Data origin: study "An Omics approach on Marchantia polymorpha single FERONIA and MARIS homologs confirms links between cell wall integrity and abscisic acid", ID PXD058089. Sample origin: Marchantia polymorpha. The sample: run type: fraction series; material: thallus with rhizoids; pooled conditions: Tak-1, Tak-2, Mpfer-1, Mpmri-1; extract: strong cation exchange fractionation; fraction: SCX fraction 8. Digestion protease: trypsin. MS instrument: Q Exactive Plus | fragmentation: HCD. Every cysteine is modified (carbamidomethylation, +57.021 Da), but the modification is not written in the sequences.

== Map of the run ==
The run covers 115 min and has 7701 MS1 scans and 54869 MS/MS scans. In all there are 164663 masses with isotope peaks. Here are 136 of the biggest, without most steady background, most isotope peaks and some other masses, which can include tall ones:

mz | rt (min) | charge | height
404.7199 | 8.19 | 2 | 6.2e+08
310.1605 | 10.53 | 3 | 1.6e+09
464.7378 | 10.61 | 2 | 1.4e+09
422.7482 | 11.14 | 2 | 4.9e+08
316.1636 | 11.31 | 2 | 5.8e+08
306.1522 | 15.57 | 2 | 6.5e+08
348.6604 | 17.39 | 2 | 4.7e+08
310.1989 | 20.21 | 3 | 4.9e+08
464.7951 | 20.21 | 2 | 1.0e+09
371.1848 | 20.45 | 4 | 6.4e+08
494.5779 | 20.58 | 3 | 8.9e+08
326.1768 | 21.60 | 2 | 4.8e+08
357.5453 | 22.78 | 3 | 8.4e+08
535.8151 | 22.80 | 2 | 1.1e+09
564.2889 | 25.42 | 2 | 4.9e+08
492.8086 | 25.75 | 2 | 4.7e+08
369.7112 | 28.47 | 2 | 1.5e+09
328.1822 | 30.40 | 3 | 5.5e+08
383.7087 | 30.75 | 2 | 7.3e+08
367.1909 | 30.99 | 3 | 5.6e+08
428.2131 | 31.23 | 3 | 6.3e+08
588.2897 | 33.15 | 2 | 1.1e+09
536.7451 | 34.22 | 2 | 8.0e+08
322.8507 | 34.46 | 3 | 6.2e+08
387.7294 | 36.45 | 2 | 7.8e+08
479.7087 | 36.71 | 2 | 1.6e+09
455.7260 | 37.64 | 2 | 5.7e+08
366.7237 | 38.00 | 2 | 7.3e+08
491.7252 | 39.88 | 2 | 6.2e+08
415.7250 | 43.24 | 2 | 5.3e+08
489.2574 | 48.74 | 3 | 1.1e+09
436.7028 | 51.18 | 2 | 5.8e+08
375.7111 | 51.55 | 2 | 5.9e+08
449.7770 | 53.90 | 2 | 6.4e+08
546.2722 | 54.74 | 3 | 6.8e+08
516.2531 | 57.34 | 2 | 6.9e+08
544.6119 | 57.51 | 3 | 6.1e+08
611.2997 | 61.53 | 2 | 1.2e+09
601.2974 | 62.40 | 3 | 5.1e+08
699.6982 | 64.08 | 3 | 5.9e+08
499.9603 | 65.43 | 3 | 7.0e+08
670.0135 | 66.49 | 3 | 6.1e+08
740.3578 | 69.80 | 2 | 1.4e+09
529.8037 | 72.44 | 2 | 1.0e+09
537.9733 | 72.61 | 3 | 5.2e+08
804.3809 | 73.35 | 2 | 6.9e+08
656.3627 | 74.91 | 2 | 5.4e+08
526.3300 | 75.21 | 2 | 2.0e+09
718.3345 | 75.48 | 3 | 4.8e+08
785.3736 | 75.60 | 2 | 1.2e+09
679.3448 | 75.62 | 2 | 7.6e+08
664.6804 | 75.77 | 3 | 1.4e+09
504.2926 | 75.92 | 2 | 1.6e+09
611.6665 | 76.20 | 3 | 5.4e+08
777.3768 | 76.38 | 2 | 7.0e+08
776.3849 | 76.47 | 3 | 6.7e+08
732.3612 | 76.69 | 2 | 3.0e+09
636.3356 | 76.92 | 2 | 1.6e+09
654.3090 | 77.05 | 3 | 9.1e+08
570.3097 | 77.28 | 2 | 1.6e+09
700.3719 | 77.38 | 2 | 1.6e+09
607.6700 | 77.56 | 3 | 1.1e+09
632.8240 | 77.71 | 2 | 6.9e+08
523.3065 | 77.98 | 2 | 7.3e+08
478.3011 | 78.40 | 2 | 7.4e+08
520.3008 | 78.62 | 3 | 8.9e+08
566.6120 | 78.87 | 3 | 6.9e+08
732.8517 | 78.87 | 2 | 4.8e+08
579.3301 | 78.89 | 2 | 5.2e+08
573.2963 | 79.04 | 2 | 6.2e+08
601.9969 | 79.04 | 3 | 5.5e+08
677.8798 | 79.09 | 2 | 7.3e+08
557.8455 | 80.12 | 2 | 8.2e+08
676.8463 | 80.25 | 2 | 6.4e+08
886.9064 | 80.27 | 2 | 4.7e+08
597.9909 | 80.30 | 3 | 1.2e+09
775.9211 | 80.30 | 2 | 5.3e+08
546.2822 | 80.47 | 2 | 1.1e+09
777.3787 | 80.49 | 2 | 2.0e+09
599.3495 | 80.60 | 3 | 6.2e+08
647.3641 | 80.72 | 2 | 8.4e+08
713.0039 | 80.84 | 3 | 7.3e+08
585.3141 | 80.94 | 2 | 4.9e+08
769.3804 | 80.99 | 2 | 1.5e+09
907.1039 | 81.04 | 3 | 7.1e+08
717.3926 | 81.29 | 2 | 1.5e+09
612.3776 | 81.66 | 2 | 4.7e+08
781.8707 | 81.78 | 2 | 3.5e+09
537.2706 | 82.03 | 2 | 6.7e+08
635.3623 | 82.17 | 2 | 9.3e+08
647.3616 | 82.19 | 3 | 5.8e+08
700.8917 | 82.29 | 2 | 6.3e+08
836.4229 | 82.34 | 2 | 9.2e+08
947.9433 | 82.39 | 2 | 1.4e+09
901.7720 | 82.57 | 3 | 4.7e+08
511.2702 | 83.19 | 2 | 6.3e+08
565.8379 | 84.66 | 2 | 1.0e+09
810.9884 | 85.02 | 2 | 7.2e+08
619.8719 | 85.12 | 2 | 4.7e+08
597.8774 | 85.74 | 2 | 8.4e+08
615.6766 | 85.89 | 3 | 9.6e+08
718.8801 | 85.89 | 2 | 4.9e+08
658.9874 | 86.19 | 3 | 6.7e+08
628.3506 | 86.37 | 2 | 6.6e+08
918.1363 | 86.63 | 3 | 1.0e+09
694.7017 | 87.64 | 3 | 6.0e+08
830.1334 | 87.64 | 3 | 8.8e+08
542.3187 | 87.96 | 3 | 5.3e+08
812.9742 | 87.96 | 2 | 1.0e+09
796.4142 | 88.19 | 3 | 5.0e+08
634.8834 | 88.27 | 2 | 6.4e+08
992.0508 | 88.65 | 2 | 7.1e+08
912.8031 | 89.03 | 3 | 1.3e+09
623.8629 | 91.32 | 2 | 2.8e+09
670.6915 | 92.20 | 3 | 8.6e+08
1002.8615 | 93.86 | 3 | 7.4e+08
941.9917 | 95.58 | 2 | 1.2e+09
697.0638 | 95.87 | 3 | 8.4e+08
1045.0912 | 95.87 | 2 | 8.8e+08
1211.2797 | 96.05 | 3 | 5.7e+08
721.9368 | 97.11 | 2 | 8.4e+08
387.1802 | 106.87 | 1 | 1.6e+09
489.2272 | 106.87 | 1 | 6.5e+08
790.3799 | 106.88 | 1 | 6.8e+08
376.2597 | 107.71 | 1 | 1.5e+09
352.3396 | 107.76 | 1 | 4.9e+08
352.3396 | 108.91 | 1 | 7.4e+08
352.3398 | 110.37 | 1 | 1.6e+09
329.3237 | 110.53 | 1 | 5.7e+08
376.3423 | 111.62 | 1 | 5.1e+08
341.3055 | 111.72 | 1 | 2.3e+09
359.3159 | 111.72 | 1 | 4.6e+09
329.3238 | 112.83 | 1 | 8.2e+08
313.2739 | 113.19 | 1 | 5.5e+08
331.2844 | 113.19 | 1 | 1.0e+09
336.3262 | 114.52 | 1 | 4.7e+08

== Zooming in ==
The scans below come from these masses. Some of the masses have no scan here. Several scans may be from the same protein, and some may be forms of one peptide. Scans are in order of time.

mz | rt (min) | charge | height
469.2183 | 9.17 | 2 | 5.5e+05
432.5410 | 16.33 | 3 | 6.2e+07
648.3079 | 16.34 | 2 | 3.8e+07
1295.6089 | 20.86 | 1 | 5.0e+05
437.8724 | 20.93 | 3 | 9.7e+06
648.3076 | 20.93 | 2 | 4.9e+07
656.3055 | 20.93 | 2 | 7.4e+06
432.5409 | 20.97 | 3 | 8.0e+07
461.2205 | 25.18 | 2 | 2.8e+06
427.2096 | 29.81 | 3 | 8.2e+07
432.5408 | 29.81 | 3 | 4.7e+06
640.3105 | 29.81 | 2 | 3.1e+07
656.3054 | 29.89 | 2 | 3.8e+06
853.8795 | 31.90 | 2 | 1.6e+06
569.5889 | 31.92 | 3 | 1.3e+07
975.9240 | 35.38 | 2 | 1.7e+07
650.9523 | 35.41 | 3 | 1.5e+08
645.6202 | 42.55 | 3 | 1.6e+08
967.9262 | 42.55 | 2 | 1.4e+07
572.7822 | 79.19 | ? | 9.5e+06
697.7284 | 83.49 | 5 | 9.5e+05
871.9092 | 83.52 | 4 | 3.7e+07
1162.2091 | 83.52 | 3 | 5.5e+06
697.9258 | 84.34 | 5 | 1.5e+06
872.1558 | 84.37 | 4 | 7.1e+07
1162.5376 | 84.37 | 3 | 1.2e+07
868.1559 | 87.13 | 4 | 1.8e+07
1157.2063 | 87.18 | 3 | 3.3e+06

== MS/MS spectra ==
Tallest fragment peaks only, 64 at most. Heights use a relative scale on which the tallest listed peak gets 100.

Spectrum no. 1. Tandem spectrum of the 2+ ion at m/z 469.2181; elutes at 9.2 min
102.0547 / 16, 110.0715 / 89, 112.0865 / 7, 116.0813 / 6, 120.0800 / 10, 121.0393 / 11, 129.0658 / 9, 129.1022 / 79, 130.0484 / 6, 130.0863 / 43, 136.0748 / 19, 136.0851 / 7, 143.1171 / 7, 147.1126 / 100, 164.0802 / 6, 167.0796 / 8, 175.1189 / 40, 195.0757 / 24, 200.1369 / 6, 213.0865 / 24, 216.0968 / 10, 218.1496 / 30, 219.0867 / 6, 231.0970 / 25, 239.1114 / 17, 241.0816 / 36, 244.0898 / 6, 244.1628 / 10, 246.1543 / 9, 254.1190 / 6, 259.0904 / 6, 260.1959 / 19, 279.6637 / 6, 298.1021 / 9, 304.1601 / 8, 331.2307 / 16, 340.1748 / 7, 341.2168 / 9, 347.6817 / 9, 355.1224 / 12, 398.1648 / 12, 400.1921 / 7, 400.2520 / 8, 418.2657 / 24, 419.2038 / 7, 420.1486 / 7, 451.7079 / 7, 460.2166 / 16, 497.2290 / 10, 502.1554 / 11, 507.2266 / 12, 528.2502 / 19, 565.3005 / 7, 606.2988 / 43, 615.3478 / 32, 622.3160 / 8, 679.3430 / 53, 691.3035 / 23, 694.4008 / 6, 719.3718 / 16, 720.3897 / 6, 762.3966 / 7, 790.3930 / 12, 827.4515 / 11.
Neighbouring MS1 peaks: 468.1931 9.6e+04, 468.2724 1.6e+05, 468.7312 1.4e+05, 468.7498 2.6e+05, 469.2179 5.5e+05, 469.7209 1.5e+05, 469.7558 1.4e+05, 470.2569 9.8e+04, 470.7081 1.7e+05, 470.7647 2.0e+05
Sequences that fit:
* EEGGM(+15.99)SAIK: 0.99
Identified fragments:
- y1, 147.1126
- y2, 260.1959
- y3, 331.2307
- y4, 418.2657
- y5, 565.3005
- y6, 622.3160
- y7, 679.3430
- y7²⁺, 340.1748
- b2, 259.0904
- y1-H2O, 129.1022
- y1-NH3, 130.0863
- y4-H2O, 400.2520
- y7-CH4SO, 615.3478
- b2-H2O, 241.0816
- b3-H2O, 298.1021
- b4-H2O, 355.1224
- b5-H2O, 502.1554
- a1, 102.0547
- a2, 231.0970
- precursor-H2O²⁺, 460.2166
- EGG internal, 244.0898

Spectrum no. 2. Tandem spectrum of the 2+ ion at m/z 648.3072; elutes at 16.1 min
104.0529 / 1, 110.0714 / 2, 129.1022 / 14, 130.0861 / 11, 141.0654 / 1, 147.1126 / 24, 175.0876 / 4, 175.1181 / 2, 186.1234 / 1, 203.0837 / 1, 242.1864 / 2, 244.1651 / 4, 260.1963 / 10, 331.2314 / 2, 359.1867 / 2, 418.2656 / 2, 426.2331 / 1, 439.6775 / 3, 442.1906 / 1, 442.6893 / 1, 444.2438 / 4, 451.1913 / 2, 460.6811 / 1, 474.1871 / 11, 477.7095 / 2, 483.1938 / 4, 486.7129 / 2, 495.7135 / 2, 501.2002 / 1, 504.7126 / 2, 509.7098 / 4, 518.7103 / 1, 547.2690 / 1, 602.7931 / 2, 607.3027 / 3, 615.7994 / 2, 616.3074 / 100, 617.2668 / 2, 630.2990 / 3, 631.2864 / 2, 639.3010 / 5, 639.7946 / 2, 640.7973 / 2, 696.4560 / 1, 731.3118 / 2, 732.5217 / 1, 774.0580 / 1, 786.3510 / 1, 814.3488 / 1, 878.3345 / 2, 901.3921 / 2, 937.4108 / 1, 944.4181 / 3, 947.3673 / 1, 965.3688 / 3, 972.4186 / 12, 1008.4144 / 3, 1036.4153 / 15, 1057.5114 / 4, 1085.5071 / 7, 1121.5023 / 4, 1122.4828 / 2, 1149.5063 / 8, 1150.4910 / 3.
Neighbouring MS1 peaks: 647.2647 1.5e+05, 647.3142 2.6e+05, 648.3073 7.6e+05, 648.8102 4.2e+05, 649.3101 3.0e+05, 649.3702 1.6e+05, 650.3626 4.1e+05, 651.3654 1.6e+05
Against scan 1, this peptide measures about 358.18 Da heavier. Recurring here: that scan's y1, y2, y3 and y4. Shifted by that mass: scan 1's b2 to 617.2668 (b5 here).
Sequences that fit:
* AMREEGGM(+15.99)SAIK: 0.99
Identified fragments:
- y1, 147.1126
- y2, 260.1963
- y3, 331.2314
- y4, 418.2656
- y9, 937.4108
- y10²⁺, 547.2690
- b2, 203.0837
- b3, 359.1867
- b5, 617.2668
- b7, 731.3118
- b8, 878.3345
- b8²⁺, 439.6775
- b9, 965.3688
- b9²⁺, 483.1938
- b10, 1036.4153
- b10²⁺, 518.7103
- b11, 1149.5063
- y1-H2O, 129.1022
- y1-NH3, 130.0861
- y2-H2O, 242.1864
- b8-CH4SO, 814.3488
- b9-H2O, 947.3673
- b9-H2O²⁺, 474.1871
- b10-CH4SO, 972.4186
- b10-H2O²⁺, 509.7098
- b11-CH4SO, 1085.5071
- a2, 175.0876
- a10, 1008.4144
- a11, 1121.5023
- precursor-CH4SO²⁺, 616.3074
- precursor-H2O²⁺, 639.3010
- precursor-NH3²⁺, 639.7946
- imm M, 104.0529

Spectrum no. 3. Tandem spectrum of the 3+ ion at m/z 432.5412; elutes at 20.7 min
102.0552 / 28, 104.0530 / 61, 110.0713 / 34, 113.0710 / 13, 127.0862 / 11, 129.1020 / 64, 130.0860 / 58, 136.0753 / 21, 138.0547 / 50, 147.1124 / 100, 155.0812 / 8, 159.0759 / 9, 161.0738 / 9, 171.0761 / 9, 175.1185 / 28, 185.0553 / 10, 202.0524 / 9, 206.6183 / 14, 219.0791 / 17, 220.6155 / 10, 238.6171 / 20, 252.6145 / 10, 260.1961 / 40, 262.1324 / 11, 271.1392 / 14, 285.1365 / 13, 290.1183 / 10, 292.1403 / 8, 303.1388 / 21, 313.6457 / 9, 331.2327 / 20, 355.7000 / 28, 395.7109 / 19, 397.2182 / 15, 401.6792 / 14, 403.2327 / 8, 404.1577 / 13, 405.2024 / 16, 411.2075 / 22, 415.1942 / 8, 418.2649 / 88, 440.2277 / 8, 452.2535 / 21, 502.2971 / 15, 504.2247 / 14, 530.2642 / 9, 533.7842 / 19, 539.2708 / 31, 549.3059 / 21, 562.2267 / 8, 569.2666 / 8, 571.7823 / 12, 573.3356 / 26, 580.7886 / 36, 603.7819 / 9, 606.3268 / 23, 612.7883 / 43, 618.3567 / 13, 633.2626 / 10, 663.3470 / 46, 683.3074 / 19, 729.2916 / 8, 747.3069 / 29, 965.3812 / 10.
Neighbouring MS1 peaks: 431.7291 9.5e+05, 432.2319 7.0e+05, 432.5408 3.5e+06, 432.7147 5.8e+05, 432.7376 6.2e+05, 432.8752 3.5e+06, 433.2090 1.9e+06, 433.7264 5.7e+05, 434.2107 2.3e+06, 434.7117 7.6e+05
Same neutral mass as scan 2, in a different charge state, but 5 min later. A modification may sit on another residue here, which would move the fragments between the two sites. Recurring here: scan 2's b9, y1, y2, y3 and y4.
Sequences that fit:
* AM(+15.99)REEGGMSAIK: 0.99
Identified fragments:
- y1, 147.1124
- y2, 260.1961
- y3, 331.2327
- y4, 418.2649
- y5, 549.3059
- y6, 606.3268
- y7, 663.3470
- y10²⁺, 539.2708
- y11²⁺, 612.7883
- b2, 219.0791
- b4, 504.2247
- b4²⁺, 252.6145
- b5, 633.2626
- b7, 747.3069
- b9, 965.3812
- y1-H2O, 129.1020
- y1-NH3, 130.0860
- y10-H2O²⁺, 530.2642
- y11-CH4SO²⁺, 580.7886
- y11-H2O²⁺, 603.7819
- b2-CH4SO, 155.0812
- b5-CH4SO, 569.2666
- b7-CH4SO, 683.3074
- b7-H2O, 729.2916
- precursor-CH4SO³⁺, 411.2075
- SA internal, 159.0759
- MSA internal, 290.1183
- REE internal, 415.1942
- M(+15.99)REE internal, 562.2267
- imm E, 102.0552
- imm M, 104.0530

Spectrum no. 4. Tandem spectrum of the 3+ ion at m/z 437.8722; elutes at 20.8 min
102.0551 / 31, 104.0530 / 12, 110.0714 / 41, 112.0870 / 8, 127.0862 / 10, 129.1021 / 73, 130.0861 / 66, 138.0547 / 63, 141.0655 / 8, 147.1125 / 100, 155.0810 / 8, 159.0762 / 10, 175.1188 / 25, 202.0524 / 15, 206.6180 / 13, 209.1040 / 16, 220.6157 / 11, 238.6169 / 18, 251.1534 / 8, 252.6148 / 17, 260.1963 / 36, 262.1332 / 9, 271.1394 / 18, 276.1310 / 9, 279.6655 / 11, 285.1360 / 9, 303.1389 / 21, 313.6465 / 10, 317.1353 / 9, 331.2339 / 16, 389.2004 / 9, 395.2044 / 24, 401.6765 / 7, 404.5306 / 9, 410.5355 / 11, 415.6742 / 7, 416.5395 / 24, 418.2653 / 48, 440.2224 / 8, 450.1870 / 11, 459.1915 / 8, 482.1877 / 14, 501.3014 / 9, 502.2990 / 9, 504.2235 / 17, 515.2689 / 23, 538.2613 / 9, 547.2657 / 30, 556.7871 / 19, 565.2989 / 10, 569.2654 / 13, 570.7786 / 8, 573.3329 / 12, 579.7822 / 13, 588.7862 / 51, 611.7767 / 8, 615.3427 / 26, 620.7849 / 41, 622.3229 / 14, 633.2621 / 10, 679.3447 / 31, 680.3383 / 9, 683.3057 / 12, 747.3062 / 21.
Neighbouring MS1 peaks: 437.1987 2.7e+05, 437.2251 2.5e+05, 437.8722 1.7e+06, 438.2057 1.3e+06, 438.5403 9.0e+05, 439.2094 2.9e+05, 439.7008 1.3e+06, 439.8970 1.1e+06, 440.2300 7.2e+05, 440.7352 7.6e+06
Against scan 3, this peptide measures about 15.99 Da heavier. Shared peaks include scan 3's b4, b4²⁺, b5, b7, y1, y2, y3 and y4. Shifted by that mass, divided by the ion's charge: that scan's y5 to 565.2989, y6 to 622.3229, y7 to 679.3447, y10²⁺ to 547.2657, y11²⁺ to 620.7849.
Sequences that fit:
* AM(+15.99)REEGGM(+15.99)SAIK: 0.99
Identified fragments:
- y1, 147.1125
- y2, 260.1963
- y3, 331.2339
- y4, 418.2653
- y5, 565.2989
- y6, 622.3229
- y7, 679.3447
- y10²⁺, 547.2657
- y11²⁺, 620.7849
- b4, 504.2235
- b4²⁺, 252.6148
- b5, 633.2621
- b5²⁺, 317.1353
- b7, 747.3062
- y1-H2O, 129.1021
- y1-NH3, 130.0861
- y5-CH4SO, 501.3014
- y7-CH4SO, 615.3427
- y10-CH4SO²⁺, 515.2689
- y10-H2O²⁺, 538.2613
- y11-CH4SO²⁺, 588.7862
- y11-H2O²⁺, 611.7767
- b2-CH4SO, 155.0810
- b4-CH4SO, 440.2224
- b5-CH4SO, 569.2654
- b7-CH4SO, 683.3057
- b9-H2O²⁺, 482.1877
- precursor-CH4SO³⁺, 416.5395
- imm E, 102.0551
- imm M, 104.0530
- imm R-NH3, 112.0870

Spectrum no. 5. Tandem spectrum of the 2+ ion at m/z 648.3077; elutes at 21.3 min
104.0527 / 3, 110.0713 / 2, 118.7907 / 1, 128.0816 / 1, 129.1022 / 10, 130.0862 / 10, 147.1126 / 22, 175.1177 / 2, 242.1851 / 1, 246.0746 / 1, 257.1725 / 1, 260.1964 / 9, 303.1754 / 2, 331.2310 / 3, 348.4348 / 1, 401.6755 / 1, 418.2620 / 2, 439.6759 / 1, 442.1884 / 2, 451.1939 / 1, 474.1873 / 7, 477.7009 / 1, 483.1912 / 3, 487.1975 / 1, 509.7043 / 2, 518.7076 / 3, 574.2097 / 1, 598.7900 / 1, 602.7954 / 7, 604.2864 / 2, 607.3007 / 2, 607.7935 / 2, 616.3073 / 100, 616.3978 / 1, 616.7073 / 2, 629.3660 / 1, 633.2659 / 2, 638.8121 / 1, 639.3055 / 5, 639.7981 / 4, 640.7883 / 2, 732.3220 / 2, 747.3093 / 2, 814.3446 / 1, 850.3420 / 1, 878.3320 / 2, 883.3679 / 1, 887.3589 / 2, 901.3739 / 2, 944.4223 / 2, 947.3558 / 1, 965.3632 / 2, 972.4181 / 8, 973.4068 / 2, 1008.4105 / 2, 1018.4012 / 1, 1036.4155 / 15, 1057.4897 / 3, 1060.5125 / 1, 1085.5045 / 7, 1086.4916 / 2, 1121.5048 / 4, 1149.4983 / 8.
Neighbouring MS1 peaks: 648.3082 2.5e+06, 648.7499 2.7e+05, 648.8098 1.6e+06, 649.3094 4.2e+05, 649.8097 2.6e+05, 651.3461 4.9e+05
The same neutral mass as scan 3, in a different charge state. Recurring here: scan 3's b5, b7, b9, y1, y2, y3 and y4.
Sequences that fit:
* AM(+15.99)REEGGMSAIK: 0.99
Identified fragments:
- y1, 147.1126
- y2, 260.1964
- y3, 331.2310
- y4, 418.2620
- b5, 633.2659
- b7, 747.3093
- b8, 878.3320
- b8²⁺, 439.6759
- b9, 965.3632
- b9²⁺, 483.1912
- b10, 1036.4155
- b10²⁺, 518.7076
- b11, 1149.4983
- y1-H2O, 129.1022
- y1-NH3, 130.0862
- y2-H2O, 242.1851
- y10-NH3, 1060.5125
- y11-NH3²⁺, 604.2864
- b4-NH3, 487.1975
- b8-CH4SO, 814.3446
- b9-CH4SO, 901.3739
- b9-H2O, 947.3558
- b9-H2O²⁺, 474.1873
- b10-CH4SO, 972.4181
- b10-H2O, 1018.4012
- b10-H2O²⁺, 509.7043
- b11-CH4SO, 1085.5045
- a11, 1121.5048
- precursor-CH4SO²⁺, 616.3073
- precursor-H2O²⁺, 639.3055
- precursor-NH3²⁺, 639.7981
- imm M, 104.0527

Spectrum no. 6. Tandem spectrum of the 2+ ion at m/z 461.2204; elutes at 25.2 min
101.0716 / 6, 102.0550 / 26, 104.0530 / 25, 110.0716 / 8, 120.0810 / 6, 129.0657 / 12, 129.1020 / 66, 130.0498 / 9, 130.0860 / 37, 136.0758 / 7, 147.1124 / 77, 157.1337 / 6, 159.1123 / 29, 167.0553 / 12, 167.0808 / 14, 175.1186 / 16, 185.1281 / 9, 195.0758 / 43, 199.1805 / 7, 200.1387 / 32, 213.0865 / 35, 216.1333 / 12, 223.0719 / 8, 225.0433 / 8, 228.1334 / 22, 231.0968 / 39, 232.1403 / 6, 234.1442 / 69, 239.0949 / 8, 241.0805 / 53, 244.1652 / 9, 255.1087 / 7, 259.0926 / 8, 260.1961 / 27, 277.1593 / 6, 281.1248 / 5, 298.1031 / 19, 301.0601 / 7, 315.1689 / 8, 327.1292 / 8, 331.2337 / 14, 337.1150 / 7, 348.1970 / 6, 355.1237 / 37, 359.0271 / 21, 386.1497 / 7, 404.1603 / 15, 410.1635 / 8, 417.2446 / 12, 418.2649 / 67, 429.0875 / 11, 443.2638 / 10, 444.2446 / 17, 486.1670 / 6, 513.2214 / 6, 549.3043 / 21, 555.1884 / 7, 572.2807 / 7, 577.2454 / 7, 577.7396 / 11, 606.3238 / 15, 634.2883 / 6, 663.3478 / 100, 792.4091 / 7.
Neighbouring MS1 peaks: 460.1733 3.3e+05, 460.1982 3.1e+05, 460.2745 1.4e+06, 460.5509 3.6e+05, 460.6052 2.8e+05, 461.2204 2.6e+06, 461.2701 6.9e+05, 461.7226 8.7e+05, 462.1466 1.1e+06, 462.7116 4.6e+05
Compared with scan 1, the neutral mass is about 16.00 Da lighter. Shared peaks include scan 1's b2, y1, y2, y3 and y4. Moved by the same mass: scan 1's y5 to 549.3043, y6 to 606.3238, y7 to 663.3478.
Sequences that fit:
* EEGGMSAIK: 0.99
Identified fragments:
- y1, 147.1124
- y2, 260.1961
- y3, 331.2337
- y4, 418.2649
- y5, 549.3043
- y6, 606.3238
- y7, 663.3478
- b2, 259.0926
- y1-H2O, 129.1020
- y1-NH3, 130.0860
- b2-H2O, 241.0805
- b3-H2O, 298.1031
- b4-H2O, 355.1237
- b5-H2O, 486.1670
- a1, 102.0550
- a2, 231.0968
- AI-CO internal, 157.1337
- AI internal, 185.1281
- imm M, 104.0530

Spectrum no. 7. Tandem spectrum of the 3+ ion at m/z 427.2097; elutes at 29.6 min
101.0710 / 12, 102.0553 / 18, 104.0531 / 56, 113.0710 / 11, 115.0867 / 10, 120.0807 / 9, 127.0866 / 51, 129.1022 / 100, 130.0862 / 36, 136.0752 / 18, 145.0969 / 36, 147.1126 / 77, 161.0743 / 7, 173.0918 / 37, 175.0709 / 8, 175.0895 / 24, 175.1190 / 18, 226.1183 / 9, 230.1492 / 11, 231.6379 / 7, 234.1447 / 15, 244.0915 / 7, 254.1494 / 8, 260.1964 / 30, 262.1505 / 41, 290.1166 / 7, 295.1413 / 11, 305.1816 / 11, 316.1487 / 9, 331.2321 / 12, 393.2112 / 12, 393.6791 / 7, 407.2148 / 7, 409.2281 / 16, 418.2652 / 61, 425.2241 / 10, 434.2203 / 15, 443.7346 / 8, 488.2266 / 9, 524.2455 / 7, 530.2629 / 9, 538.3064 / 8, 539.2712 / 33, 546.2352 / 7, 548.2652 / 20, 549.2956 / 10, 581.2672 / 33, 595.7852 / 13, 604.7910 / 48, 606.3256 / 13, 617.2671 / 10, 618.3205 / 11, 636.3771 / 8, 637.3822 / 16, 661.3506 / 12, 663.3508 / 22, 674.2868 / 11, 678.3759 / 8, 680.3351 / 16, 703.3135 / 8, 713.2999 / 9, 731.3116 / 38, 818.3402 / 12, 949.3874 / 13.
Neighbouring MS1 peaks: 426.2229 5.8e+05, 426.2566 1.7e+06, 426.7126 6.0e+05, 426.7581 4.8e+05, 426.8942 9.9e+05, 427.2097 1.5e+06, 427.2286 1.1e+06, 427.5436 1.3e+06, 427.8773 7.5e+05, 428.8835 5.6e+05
Relative to scan 2, this peptide measures about 15.99 Da lighter. Recurring here: scan 2's b5, b7, y1, y2, y3 and y4. Shifted by that mass, divided by the ion's charge: scan 2's b9 to 949.3874, y10²⁺ to 539.2712.
Sequences that fit:
* AMREEGGMSAIK: 0.99
Identified fragments:
- y1, 147.1126
- y2, 260.1964
- y3, 331.2321
- y4, 418.2652
- y6, 606.3256
- y7, 663.3508
- y10²⁺, 539.2712
- y11²⁺, 604.7910
- b4, 488.2266
- b5, 617.2671
- b6, 674.2868
- b7, 731.3116
- b9, 949.3874
- y1-H2O, 129.1022
- y1-NH3, 130.0862
- y10-H2O²⁺, 530.2629
- y11-H2O²⁺, 595.7852
- b7-H2O, 713.2999
- a2, 175.0895
- a7, 703.3135
- EGG internal, 244.0915
- MSA internal, 290.1166
- MREE internal, 546.2352
- imm E, 102.0553
- imm M, 104.0531

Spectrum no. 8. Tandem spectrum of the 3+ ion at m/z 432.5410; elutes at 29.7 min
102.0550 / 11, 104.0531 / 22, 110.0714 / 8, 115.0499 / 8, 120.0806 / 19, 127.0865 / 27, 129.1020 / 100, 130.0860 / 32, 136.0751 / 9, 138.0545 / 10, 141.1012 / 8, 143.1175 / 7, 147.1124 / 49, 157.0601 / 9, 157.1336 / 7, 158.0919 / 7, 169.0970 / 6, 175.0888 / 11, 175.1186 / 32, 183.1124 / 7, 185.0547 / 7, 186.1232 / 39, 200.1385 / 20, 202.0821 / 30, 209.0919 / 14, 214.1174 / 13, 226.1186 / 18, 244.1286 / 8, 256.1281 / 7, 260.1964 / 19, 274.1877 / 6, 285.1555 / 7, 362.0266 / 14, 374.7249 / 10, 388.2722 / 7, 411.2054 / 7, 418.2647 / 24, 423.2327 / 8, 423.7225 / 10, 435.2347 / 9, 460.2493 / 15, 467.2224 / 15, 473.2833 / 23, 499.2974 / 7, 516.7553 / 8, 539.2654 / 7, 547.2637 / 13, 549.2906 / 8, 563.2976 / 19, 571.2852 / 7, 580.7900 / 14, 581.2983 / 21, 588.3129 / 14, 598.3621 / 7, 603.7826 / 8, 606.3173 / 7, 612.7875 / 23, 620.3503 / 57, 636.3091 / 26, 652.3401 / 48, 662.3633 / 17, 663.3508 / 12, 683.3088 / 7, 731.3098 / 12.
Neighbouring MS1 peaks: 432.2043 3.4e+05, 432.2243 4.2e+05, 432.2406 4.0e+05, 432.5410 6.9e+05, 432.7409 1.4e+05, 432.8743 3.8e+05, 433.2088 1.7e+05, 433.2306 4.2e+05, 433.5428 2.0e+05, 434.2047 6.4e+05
Same neutral mass as scan 5, in a different charge state, but 8 min later. The peaks in common include that scan's y1, y2 and y4.
Sequences that fit:
* AM(+15.99)REEGGMSAIK: 0.55
* AMREEGGM(+15.99)SAIK: 0.40
These differ only in where the modification sits.
Identified fragments for the first candidate:
- y1, 147.1124
- y2, 260.1964
- y4, 418.2647
- y7, 663.3508
- y10²⁺, 539.2654
- y11²⁺, 612.7875
- y1-H2O, 129.1020
- y1-NH3, 130.0860
- y6-H2O, 588.3129
- y11-CH4SO²⁺, 580.7900
- y11-H2O²⁺, 603.7826
- b7-CH4SO, 683.3088
- precursor-CH4SO³⁺, 411.2054
- imm E, 102.0550
- imm M, 104.0531

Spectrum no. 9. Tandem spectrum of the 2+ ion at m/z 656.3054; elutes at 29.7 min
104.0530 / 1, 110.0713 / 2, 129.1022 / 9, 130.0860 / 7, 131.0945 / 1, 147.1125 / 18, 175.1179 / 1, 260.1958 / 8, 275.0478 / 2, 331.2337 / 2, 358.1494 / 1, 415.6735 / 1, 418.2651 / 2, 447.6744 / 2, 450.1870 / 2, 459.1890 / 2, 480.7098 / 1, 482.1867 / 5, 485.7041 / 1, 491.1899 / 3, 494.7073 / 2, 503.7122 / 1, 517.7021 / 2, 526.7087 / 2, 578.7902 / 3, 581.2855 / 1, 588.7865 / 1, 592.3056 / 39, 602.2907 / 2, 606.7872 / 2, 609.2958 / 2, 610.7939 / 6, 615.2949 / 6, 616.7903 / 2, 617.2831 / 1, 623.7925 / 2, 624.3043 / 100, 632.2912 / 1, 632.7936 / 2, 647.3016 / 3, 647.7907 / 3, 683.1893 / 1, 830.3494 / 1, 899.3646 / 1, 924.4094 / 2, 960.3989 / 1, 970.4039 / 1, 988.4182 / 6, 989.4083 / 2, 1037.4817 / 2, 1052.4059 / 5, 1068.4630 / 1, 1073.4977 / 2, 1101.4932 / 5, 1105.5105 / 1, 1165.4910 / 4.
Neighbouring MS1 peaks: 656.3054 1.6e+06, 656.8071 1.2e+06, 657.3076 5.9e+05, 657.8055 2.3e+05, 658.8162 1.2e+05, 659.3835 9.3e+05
The same neutral mass as scan 4, at another charge, but 9 min later. The peaks in common include that scan's y1, y2, y3 and y4.
Sequences that fit:
* AM(+15.99)REEGGM(+15.99)SAIK: 0.90
Identified fragments:
- y1, 147.1125
- y2, 260.1958
- y3, 331.2337
- y4, 418.2651
- b8²⁺, 447.6744
- b9²⁺, 491.1899
- b10, 1052.4059
- b10²⁺, 526.7087
- b11, 1165.4910
- y1-H2O, 129.1022
- y1-NH3, 130.0860
- b3-NH3, 358.1494
- b8-CH4SO, 830.3494
- b9-H2O²⁺, 482.1867
- b10-CH4SO, 988.4182
- b10-H2O²⁺, 517.7021
- b11-CH4SO, 1101.4932
- precursor-CH4SO²⁺, 624.3043
- precursor-H2O²⁺, 647.3016
- precursor-NH3²⁺, 647.7907
- imm M, 104.0530

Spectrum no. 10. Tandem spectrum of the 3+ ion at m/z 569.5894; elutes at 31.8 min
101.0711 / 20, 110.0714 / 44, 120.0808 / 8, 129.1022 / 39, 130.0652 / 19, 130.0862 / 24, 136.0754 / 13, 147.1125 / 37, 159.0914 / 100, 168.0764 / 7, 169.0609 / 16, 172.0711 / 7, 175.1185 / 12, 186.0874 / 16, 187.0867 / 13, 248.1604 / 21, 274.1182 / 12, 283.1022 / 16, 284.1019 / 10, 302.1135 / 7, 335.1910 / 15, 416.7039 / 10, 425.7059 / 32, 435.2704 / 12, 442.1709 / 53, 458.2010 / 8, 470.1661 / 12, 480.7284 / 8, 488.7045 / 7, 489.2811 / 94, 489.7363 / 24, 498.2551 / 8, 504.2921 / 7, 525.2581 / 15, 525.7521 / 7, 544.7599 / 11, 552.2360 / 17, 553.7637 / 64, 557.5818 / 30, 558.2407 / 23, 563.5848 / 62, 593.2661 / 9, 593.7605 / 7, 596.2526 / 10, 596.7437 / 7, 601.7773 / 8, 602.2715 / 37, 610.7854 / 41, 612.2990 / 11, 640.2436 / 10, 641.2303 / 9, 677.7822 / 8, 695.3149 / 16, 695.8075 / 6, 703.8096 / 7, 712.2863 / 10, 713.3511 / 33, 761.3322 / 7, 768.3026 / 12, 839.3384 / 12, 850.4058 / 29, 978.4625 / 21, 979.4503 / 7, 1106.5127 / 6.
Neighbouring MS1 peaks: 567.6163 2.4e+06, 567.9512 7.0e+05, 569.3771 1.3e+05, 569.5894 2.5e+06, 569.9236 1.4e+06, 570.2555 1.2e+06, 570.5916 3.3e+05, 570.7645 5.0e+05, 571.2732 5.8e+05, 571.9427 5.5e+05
Sequences that fit:
* QGDWNGAGAHTNYSTK: 0.99
Identified fragments:
- y1, 147.1125
- y2, 248.1604
- y3, 335.1910
- y4, 498.2551
- y5, 612.2990
- y6, 713.3511
- y7, 850.4058
- y7²⁺, 425.7059
- y9, 978.4625
- y9²⁺, 489.7363
- y10²⁺, 525.2581
- y11, 1106.5127
- y11²⁺, 553.7637
- y12²⁺, 610.7854
- y14²⁺, 761.3322
- b2, 186.0874
- y1-H2O, 129.1022
- y1-NH3, 130.0862
- y7-H2O²⁺, 416.7039
- y9-H2O²⁺, 480.7284
- y11-H2O²⁺, 544.7599
- y12-H2O²⁺, 601.7773
- y12-NH3²⁺, 602.2715
- y13-NH3²⁺, 695.3149
- b2-H2O, 168.0764
- b2-NH3, 169.0609
- b3-H2O, 283.1022
- b4-NH3, 470.1661
- b6-H2O, 640.2436
- b6-NH3, 641.2303
- b8-H2O, 768.3026
- b9-H2O, 839.3384
- b10-H2O²⁺, 488.7045
- b12-H2O²⁺, 596.2526
- b12-NH3²⁺, 596.7437
- b13-H2O²⁺, 677.7822
- a1, 101.0711
- precursor-H2O³⁺, 563.5848
- NG internal, 172.0711
- DW-CO internal, 274.1182
- DW internal, 302.1135
- imm H, 110.0714
- imm Y, 136.0754
- imm W, 159.0914

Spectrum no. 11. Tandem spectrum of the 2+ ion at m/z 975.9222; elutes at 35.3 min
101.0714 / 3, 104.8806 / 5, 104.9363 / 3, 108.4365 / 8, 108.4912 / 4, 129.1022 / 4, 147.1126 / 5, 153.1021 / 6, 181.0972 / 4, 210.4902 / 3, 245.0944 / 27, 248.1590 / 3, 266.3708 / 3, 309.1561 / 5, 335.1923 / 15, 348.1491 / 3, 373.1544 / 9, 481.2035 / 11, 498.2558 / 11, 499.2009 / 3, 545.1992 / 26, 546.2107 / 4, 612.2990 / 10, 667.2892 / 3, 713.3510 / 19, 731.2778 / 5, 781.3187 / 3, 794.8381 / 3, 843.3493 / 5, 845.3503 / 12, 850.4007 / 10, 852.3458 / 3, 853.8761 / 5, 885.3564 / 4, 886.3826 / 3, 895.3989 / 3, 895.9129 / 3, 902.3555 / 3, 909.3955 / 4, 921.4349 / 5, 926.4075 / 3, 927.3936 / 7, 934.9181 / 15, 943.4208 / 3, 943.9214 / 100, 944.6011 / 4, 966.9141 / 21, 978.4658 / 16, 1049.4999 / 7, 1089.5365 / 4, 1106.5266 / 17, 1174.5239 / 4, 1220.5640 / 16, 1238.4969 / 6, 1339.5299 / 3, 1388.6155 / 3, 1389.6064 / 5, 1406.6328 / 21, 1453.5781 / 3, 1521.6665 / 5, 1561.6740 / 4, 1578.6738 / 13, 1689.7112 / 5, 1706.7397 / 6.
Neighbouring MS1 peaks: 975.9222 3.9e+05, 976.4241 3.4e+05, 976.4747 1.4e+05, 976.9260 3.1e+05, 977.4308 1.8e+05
Relative to scan 10, this peptide measures about 244.08 Da heavier. The peaks in common include that scan's y2, y3, y4, y5, y6, y7, y9 and y11.
Sequences that fit:
* PM(+15.99)QGDWNGAGAHTNYSTK: 0.98
Identified fragments:
- y1, 147.1126
- y2, 248.1590
- y3, 335.1923
- y4, 498.2558
- y5, 612.2990
- y6, 713.3510
- y7, 850.4007
- y8, 921.4349
- y9, 978.4658
- y10, 1049.4999
- y11, 1106.5266
- y12, 1220.5640
- y13, 1406.6328
- y14, 1521.6665
- y15, 1578.6738
- y16, 1706.7397
- y16²⁺, 853.8761
- y17²⁺, 927.3936
- b2, 245.0944
- b3, 373.1544
- b5, 545.1992
- b6, 731.2778
- b8, 902.3555
- b12, 1238.4969
- b13, 1339.5299
- b14, 1453.5781
- b16²⁺, 852.3458
- y1-H2O, 129.1022
- y13-H2O, 1388.6155
- y13-NH3, 1389.6064
- y15-NH3, 1561.6740
- y16-NH3, 1689.7112
- y16-NH3²⁺, 845.3503
- y17-CH4SO²⁺, 895.3989
- b2-CH4SO, 181.0972
- b3-CH4SO, 309.1561
- b5-CH4SO, 481.2035
- b7-CH4SO, 781.3187
- b16-H2O²⁺, 843.3493
- precursor-CH4SO²⁺, 943.9214
- precursor-H2O²⁺, 966.9141
- imm Q, 101.0714

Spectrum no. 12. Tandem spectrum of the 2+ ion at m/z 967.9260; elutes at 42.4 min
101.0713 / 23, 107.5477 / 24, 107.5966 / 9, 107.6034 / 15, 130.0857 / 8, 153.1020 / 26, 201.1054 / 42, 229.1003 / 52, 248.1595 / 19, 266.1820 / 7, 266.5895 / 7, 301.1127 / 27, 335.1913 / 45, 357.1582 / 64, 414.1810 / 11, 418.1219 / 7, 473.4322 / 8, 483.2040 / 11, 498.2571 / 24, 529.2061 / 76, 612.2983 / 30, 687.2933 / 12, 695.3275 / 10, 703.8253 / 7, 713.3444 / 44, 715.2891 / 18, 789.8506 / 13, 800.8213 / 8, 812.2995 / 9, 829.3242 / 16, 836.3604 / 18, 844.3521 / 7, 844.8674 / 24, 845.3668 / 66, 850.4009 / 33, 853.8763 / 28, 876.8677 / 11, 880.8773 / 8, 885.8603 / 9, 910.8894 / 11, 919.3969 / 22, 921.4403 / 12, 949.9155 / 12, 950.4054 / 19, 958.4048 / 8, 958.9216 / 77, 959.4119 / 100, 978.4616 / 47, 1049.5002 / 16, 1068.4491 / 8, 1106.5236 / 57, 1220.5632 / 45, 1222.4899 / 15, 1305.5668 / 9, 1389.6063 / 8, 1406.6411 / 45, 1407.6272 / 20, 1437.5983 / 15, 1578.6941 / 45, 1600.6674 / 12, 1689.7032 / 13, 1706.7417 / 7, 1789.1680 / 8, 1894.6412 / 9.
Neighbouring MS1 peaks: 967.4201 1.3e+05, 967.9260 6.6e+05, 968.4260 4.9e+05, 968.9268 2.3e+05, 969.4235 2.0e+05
Compared with scan 11, the neutral mass is about 15.99 Da lighter. Shared peaks include scan 11's y9, y10, y11, y12, y13, y15, y16 and y16²⁺. Moved by the same mass: scan 11's b2 to 229.1003, b3 to 357.1582, b5 to 529.2061, b6 to 715.2891, b12 to 1222.4899.
Sequences that fit:
* PMQGDWNGAGAHTNYSTK: 0.99
Identified fragments:
- y2, 248.1595
- y3, 335.1913
- y4, 498.2571
- y5, 612.2983
- y6, 713.3444
- y7, 850.4009
- y8, 921.4403
- y9, 978.4616
- y10, 1049.5002
- y11, 1106.5236
- y12, 1220.5632
- y13, 1406.6411
- y13²⁺, 703.8253
- y15, 1578.6941
- y15²⁺, 789.8506
- y16, 1706.7417
- y16²⁺, 853.8763
- y17²⁺, 919.3969
- b2, 229.1003
- b3, 357.1582
- b4, 414.1810
- b5, 529.2061
- b6, 715.2891
- b7, 829.3242
- b12, 1222.4899
- b14, 1437.5983
- b15, 1600.6674
- b16²⁺, 844.3521
- y1-NH3, 130.0857
- y6-H2O, 695.3275
- y13-NH3, 1389.6063
- y16-H2O²⁺, 844.8674
- y16-NH3²⁺, 845.3668
- y17-NH3²⁺, 910.8894
- b7-NH3, 812.2995
- b17-H2O²⁺, 885.8603
- a2, 201.1054
- a6, 687.2933
- precursor-H2O²⁺, 958.9216
- precursor-NH3²⁺, 959.4119
- QGD internal, 301.1127
- imm Q, 101.0713

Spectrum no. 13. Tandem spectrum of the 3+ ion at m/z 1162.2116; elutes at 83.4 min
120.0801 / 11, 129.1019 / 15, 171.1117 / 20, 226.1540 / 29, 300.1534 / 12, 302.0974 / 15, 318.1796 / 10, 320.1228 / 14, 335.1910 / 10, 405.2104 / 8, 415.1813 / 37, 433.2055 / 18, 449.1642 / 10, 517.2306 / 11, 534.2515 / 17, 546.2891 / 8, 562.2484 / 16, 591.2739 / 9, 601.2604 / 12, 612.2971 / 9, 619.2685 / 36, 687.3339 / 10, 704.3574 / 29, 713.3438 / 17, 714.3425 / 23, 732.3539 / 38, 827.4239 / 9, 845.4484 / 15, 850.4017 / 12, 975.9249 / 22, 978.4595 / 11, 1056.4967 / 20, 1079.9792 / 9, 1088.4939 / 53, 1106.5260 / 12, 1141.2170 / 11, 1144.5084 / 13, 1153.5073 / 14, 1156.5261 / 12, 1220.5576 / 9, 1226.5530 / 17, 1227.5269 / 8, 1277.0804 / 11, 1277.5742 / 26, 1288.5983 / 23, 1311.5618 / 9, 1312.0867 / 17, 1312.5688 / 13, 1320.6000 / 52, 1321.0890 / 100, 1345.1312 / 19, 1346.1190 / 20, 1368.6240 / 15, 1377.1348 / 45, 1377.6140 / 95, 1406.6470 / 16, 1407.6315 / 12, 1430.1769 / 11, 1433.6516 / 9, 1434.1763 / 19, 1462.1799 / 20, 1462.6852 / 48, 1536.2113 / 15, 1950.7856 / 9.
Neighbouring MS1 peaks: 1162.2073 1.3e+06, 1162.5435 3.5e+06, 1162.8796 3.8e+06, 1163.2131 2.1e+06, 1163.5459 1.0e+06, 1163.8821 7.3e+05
Relative to scan 11, this peptide measures about 1533.78 Da heavier. Recurring here: scan 11's y3, y5, y6, y7, y9, y11, y12 and y13.
Sequences that fit:
* LGEDFGIISTFEPKPM(+15.99)QGDWNGAGAHTNYSTK: 0.99
Identified fragments:
- y3, 335.1910
- y5, 612.2971
- y6, 713.3438
- y7, 850.4017
- y9, 978.4595
- y11, 1106.5260
- y12, 1220.5576
- y13, 1406.6470
- y18²⁺, 975.9249
- y20²⁺, 1088.4939
- y22²⁺, 1226.5530
- y23²⁺, 1277.0804
- y24²⁺, 1320.6000
- y25²⁺, 1377.1348
- y26²⁺, 1433.6516
- y27²⁺, 1462.1799
- b2, 171.1117
- b3, 300.1534
- b4, 415.1813
- b5, 562.2484
- b6, 619.2685
- b7, 732.3539
- b8, 845.4484
- y1-H2O, 129.1019
- y20-CH4SO²⁺, 1056.4967
- y20-NH3²⁺, 1079.9792
- y21-NH3²⁺, 1144.5084
- y24-H2O²⁺, 1311.5618
- y24-NH3²⁺, 1312.0867
- y25-CH4SO²⁺, 1345.1312
- y25-NH3²⁺, 1368.6240
- y27-CH4SO²⁺, 1430.1769
- b6-H2O, 601.2604
- b7-H2O, 714.3425
- b8-H2O, 827.4239
- b26-H2O²⁺, 1377.6140
- a5, 534.2515
- a6, 591.2739
- a7, 704.3574
- precursor-NH3³⁺, 1156.5261
- PK internal, 226.1540
- GED internal, 302.0974
- FGI internal, 318.1796
- DFG internal, 320.1228
- DFGI internal, 433.2055
- GEDF internal, 449.1642
- imm F, 120.0801
- y23²⁺ M+1, 1277.5742
- y27²⁺ M+1, 1462.6852

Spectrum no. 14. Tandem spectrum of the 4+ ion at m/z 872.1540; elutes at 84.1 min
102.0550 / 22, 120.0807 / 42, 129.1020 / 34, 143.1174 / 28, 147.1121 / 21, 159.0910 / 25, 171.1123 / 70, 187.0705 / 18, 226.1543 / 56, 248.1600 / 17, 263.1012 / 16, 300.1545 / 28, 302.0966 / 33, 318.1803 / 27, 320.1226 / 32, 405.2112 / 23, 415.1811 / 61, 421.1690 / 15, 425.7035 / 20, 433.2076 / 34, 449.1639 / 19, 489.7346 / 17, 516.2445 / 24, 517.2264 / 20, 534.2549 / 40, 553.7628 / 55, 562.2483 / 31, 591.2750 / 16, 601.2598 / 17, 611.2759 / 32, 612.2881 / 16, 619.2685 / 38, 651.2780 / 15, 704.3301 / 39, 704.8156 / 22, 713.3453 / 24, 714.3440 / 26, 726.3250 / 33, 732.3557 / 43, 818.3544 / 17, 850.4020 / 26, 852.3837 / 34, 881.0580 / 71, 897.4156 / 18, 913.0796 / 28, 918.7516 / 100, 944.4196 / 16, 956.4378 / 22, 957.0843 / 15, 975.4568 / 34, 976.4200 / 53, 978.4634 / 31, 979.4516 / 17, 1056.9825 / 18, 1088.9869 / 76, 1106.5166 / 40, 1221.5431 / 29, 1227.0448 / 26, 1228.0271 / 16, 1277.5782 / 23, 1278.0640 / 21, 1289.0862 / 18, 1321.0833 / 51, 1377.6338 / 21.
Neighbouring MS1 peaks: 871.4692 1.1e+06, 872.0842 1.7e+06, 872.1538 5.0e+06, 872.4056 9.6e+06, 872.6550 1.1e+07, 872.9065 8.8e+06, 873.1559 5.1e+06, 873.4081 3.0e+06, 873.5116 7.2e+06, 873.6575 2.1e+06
Against scan 13, this peptide measures about 0.97 Da heavier. The peaks in common include scan 13's b4, b5, b6, b7, y6, y7, y9 and y11. Shifted by that mass, divided by the ion's charge: scan 13's y12 to 1221.5431, y18²⁺ to 976.4200, y20²⁺ to 1088.9869, y22²⁺ to 1227.0448, y23²⁺ to 1277.5782.
Sequences that fit:
* LGEDFGIISTFEPKPM(+15.99)QGDWN(+0.98)GAGAHTNYSTK: 0.70
* LGEDFGIISTFEPKPMQGDW(+15.99)N(+0.98)GAGAHTNYSTK: 0.25
These differ only in where the modification sits.
Identified fragments for the first candidate:
- y1, 147.1121
- y2, 248.1600
- y6, 713.3453
- y7, 850.4020
- y7²⁺, 425.7035
- y9, 978.4634
- y9²⁺, 489.7346
- y11, 1106.5166
- y11²⁺, 553.7628
- y12, 1221.5431
- y12²⁺, 611.2759
- y18²⁺, 976.4200
- y18³⁺, 651.2780
- y20²⁺, 1088.9869
- y20³⁺, 726.3250
- y22²⁺, 1227.0448
- y22³⁺, 818.3544
- y23²⁺, 1277.5782
- y24²⁺, 1321.0833
- y24³⁺, 881.0580
- y25²⁺, 1377.6338
- y25³⁺, 918.7516
- y26³⁺, 956.4378
- y27³⁺, 975.4568
- b2, 171.1123
- b3, 300.1545
- b4, 415.1811
- b5, 562.2483
- b6, 619.2685
- b7, 732.3557
- y1-H2O, 129.1020
- y10-H2O²⁺, 516.2445
- y18-CH4SO²⁺, 944.4196
- y20-CH4SO²⁺, 1056.9825
- y24-CH4SO²⁺, 1289.0862
- b6-H2O, 601.2598
- b7-H2O, 714.3440
- a2, 143.1174
- a5, 534.2549
- a6, 591.2750
- GE internal, 187.0705
- PK internal, 226.1543
- DF internal, 263.1012
- GED internal, 302.0966
- FGI internal, 318.1803
- DFG internal, 320.1226
- DFGI internal, 433.2076
- GEDF internal, 449.1639
- imm E, 102.0550
- imm F, 120.0807
- imm W, 159.0910

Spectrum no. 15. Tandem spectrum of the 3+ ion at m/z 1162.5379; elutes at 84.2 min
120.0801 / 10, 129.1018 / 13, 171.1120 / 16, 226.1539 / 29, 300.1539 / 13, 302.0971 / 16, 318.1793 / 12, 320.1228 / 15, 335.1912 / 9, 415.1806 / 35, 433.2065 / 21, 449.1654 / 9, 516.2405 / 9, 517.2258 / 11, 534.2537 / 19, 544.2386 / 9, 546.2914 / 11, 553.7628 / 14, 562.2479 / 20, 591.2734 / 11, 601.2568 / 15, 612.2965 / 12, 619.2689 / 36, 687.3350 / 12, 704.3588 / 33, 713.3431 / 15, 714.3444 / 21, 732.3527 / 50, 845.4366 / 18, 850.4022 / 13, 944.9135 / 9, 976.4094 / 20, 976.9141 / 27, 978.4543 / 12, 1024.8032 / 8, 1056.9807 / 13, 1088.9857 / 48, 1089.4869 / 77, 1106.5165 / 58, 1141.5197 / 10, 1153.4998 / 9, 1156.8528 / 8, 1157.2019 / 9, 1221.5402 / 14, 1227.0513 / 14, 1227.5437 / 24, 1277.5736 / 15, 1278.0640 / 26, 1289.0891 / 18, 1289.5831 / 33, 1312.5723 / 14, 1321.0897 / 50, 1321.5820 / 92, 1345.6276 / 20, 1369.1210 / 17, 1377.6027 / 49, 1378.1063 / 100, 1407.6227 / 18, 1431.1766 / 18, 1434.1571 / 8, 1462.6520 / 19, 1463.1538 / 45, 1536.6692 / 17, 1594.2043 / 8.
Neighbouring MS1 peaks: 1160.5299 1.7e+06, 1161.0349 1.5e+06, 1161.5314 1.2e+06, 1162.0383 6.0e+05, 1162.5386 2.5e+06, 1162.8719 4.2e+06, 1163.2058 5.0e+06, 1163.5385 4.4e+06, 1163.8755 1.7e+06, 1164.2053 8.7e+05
Relative to scan 13, the neutral mass is about 0.98 Da heavier. Shared peaks include that scan's b7, b8, y3, y5, y6, y7, y9 and y11. Shifted by that mass, divided by the ion's charge: scan 13's y12 to 1221.5402, y13 to 1407.6227, y18²⁺ to 976.4094, y20²⁺ to 1088.9857, y23²⁺ to 1277.5736.
Sequences that fit:
* LGEDFGIISTFEPKPM(+15.99)QGDWN(+0.98)GAGAHTNYSTK: 0.95
Identified fragments:
- y3, 335.1912
- y5, 612.2965
- y6, 713.3431
- y7, 850.4022
- y9, 978.4543
- y11, 1106.5165
- y11²⁺, 553.7628
- y12, 1221.5402
- y13, 1407.6227
- y18²⁺, 976.4094
- y20²⁺, 1088.9857
- y21²⁺, 1153.4998
- y23²⁺, 1277.5736
- y24²⁺, 1321.0897
- y26²⁺, 1434.1571
- b2, 171.1120
- b3, 300.1539
- b4, 415.1806
- b5, 562.2479
- b6, 619.2689
- b7, 732.3527
- b8, 845.4366
- y1-H2O, 129.1018
- y11-NH3, 1089.4869
- y20-CH4SO²⁺, 1056.9807
- y24-NH3²⁺, 1312.5723
- b5-H2O, 544.2386
- b6-H2O, 601.2568
- b7-H2O, 714.3444
- a5, 534.2537
- a6, 591.2734
- a7, 704.3588
- precursor-NH3³⁺, 1156.8528
- PK internal, 226.1539
- GED internal, 302.0971
- FGI internal, 318.1793
- DFG internal, 320.1228
- DFGI internal, 433.2065
- GEDF internal, 449.1654
- imm F, 120.0801
- y18²⁺ M+1, 976.9141
- y24²⁺ M+1, 1321.5820

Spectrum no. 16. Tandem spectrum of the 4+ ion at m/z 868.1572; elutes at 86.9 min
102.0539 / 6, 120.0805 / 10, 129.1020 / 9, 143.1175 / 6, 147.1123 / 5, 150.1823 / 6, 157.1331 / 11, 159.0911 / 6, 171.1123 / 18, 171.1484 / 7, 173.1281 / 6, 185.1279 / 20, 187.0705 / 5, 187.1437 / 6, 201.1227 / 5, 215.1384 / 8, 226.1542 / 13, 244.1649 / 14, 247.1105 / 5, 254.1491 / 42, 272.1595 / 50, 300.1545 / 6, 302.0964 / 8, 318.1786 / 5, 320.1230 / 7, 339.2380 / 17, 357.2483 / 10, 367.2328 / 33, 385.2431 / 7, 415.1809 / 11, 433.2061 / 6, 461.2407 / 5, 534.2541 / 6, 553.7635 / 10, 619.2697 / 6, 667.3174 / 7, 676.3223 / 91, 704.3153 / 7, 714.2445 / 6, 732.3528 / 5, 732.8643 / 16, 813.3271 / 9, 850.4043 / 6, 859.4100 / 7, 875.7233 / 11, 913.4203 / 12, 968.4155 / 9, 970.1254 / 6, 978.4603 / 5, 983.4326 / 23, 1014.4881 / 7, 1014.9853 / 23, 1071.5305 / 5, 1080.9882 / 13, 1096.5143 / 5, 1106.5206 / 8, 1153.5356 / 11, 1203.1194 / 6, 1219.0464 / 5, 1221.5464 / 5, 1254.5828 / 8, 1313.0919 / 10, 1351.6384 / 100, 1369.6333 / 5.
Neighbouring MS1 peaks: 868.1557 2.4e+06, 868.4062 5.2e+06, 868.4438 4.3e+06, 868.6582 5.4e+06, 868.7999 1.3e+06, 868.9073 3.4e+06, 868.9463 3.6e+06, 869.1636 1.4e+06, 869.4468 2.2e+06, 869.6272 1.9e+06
Against scan 15, the neutral mass is about 15.99 Da lighter. The peaks in common include scan 15's b4, b6, b7, y7, y9, y11, y11²⁺ and y12. Shifted by that mass, divided by the ion's charge: that scan's y18²⁺ to 968.4155, y20²⁺ to 1080.9882, y24²⁺ to 1313.0919.
Sequences that fit:
* LGEDFGIISTFEPKPMQGDWN(+0.98)GAGAHTNYSTK: 0.99
Identified fragments:
- y1, 147.1123
- y7, 850.4043
- y9, 978.4603
- y11, 1106.5206
- y11²⁺, 553.7635
- y12, 1221.5464
- y13²⁺, 704.3153
- y18²⁺, 968.4155
- y20²⁺, 1080.9882
- y22²⁺, 1219.0464
- y24²⁺, 1313.0919
- y24³⁺, 875.7233
- y25²⁺, 1369.6333
- y25³⁺, 913.4203
- y27³⁺, 970.1254
- b2, 171.1123
- b3, 300.1545
- b4, 415.1809
- b6, 619.2697
- b7, 732.3528
- y1-H2O, 129.1020
- a2, 143.1175
- a3, 272.1595
- GED internal, 302.0964
- FGI internal, 318.1786
- DFG internal, 320.1230
- DFGI internal, 433.2061
- imm E, 102.0539
- imm F, 120.0805
- imm W, 159.0911

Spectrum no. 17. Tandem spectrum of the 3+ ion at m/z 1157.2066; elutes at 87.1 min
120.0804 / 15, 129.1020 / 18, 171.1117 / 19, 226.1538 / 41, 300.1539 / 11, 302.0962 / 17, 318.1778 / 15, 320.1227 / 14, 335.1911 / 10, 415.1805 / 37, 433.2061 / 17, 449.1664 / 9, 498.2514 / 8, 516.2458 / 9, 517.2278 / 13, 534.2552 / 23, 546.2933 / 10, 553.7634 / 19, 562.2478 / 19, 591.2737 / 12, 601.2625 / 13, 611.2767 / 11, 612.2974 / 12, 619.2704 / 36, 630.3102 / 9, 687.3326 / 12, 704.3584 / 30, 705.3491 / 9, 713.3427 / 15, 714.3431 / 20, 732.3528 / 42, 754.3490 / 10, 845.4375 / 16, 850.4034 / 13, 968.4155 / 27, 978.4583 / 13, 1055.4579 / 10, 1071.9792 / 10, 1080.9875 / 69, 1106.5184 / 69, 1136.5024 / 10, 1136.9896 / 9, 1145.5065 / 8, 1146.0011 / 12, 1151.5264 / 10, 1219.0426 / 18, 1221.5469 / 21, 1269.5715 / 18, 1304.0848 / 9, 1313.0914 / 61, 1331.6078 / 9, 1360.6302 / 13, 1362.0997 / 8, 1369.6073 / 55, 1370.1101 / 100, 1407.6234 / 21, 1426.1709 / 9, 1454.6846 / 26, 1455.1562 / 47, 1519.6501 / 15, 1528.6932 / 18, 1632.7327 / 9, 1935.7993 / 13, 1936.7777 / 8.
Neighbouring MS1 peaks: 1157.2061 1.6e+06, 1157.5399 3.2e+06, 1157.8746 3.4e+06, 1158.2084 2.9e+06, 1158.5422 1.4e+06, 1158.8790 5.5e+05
The same neutral mass as scan 16, in a different charge state and at about the same time. The peaks in common include that scan's y9, y11, y11²⁺, y12, y18²⁺, y20²⁺, y22²⁺ and y24²⁺.
Sequences that fit:
* LGEDFGIISTFEPKPMQGDWN(+0.98)GAGAHTNYSTK: 0.99
Identified fragments:
- y3, 335.1911
- y4, 498.2514
- y5, 612.2974
- y6, 713.3427
- y7, 850.4034
- y9, 978.4583
- y11, 1106.5184
- y11²⁺, 553.7634
- y12, 1221.5469
- y12²⁺, 611.2767
- y13, 1407.6234
- y18²⁺, 968.4155
- y20²⁺, 1080.9875
- y21²⁺, 1145.5065
- y22²⁺, 1219.0426
- y23²⁺, 1269.5715
- y24²⁺, 1313.0914
- y26²⁺, 1426.1709
- y27²⁺, 1454.6846
- b2, 171.1117
- b3, 300.1539
- b4, 415.1805
- b5, 562.2478
- b6, 619.2704
- b7, 732.3528
- b8, 845.4375
- y1-H2O, 129.1020
- y10-H2O²⁺, 516.2458
- y20-H2O²⁺, 1071.9792
- y21-H2O²⁺, 1136.5024
- y21-NH3²⁺, 1136.9896
- y24-H2O²⁺, 1304.0848
- y25-H2O²⁺, 1360.6302
- b6-H2O, 601.2625
- b7-H2O, 714.3431
- a5, 534.2552
- a6, 591.2737
- a7, 704.3584
- precursor-NH3³⁺, 1151.5264
- PK internal, 226.1538
- GED internal, 302.0962
- FGI internal, 318.1778
- DFG internal, 320.1227
- DFGI internal, 433.2061
- GEDF internal, 449.1664
- imm F, 120.0804
- y21²⁺ M+1, 1146.0011

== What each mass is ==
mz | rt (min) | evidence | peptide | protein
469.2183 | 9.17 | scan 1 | EEGGM(+15.99)SAIK | Glutamine synthetase (A0AAF6ATS9)
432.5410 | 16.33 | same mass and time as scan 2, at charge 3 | AMREEGGM(+15.99)SAIK | Glutamine synthetase (A0AAF6ATS9)
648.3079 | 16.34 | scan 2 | AMREEGGM(+15.99)SAIK | Glutamine synthetase (A0AAF6ATS9)
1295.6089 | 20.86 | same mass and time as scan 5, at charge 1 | AM(+15.99)REEGGMSAIK | Glutamine synthetase (A0AAF6ATS9)
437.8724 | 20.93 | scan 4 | AM(+15.99)REEGGM(+15.99)SAIK | Glutamine synthetase (A0AAF6ATS9)
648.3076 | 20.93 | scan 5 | AM(+15.99)REEGGMSAIK | Glutamine synthetase (A0AAF6ATS9)
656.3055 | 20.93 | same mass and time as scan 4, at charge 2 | AM(+15.99)REEGGM(+15.99)SAIK | Glutamine synthetase (A0AAF6ATS9)
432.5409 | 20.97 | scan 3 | AM(+15.99)REEGGMSAIK | Glutamine synthetase (A0AAF6ATS9)
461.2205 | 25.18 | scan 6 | EEGGMSAIK | Glutamine synthetase (A0AAF6ATS9)
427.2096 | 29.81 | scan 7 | AMREEGGMSAIK | Glutamine synthetase (A0AAF6ATS9)
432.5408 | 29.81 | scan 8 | AM(+15.99)REEGGMSAIK (site uncertain) | Glutamine synthetase (A0AAF6ATS9)
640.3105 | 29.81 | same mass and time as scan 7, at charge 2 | AMREEGGMSAIK | Glutamine synthetase (A0AAF6ATS9)
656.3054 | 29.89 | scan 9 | AM(+15.99)REEGGM(+15.99)SAIK | Glutamine synthetase (A0AAF6ATS9)
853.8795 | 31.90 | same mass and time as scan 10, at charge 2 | QGDWNGAGAHTNYSTK | Glutamine synthetase (A0AAF6ATS9)
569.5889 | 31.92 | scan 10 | QGDWNGAGAHTNYSTK | Glutamine synthetase (A0AAF6ATS9)
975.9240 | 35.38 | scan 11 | PM(+15.99)QGDWNGAGAHTNYSTK | Glutamine synthetase (A0AAF6ATS9)
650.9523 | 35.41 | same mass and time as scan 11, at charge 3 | PM(+15.99)QGDWNGAGAHTNYSTK | Glutamine synthetase (A0AAF6ATS9)
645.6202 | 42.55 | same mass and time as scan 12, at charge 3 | PMQGDWNGAGAHTNYSTK | Glutamine synthetase (A0AAF6ATS9)
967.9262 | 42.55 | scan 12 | PMQGDWNGAGAHTNYSTK | Glutamine synthetase (A0AAF6ATS9)
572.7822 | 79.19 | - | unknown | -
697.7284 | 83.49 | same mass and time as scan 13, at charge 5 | LGEDFGIISTFEPKPM(+15.99)QGDWNGAGAHTNYSTK | Glutamine synthetase (A0AAF6ATS9)
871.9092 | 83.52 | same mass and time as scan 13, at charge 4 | LGEDFGIISTFEPKPM(+15.99)QGDWNGAGAHTNYSTK | Glutamine synthetase (A0AAF6ATS9)
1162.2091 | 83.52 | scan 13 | LGEDFGIISTFEPKPM(+15.99)QGDWNGAGAHTNYSTK | Glutamine synthetase (A0AAF6ATS9)
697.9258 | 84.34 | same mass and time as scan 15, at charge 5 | LGEDFGIISTFEPKPM(+15.99)QGDWN(+0.98)GAGAHTNYSTK | Glutamine synthetase (A0AAF6ATS9)
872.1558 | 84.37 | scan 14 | LGEDFGIISTFEPKPM(+15.99)QGDWN(+0.98)GAGAHTNYSTK (site uncertain) | Glutamine synthetase (A0AAF6ATS9)
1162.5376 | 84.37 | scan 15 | LGEDFGIISTFEPKPM(+15.99)QGDWN(+0.98)GAGAHTNYSTK | Glutamine synthetase (A0AAF6ATS9)
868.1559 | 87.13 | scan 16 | LGEDFGIISTFEPKPMQGDWN(+0.98)GAGAHTNYSTK | Glutamine synthetase (A0AAF6ATS9)
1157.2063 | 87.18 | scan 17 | LGEDFGIISTFEPKPMQGDWN(+0.98)GAGAHTNYSTK | Glutamine synthetase (A0AAF6ATS9)

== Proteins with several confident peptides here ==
- Scans 1, 2, 3, 4, 5, 6, 7, 8, 9, 10, 11, 12, 13, 14, 15, 16 and 17: 5 peptides of Glutamine synthetase (Mp_1g24330, A0AAF6ATS9). These scans cover residues 300-343 of its 430 residues.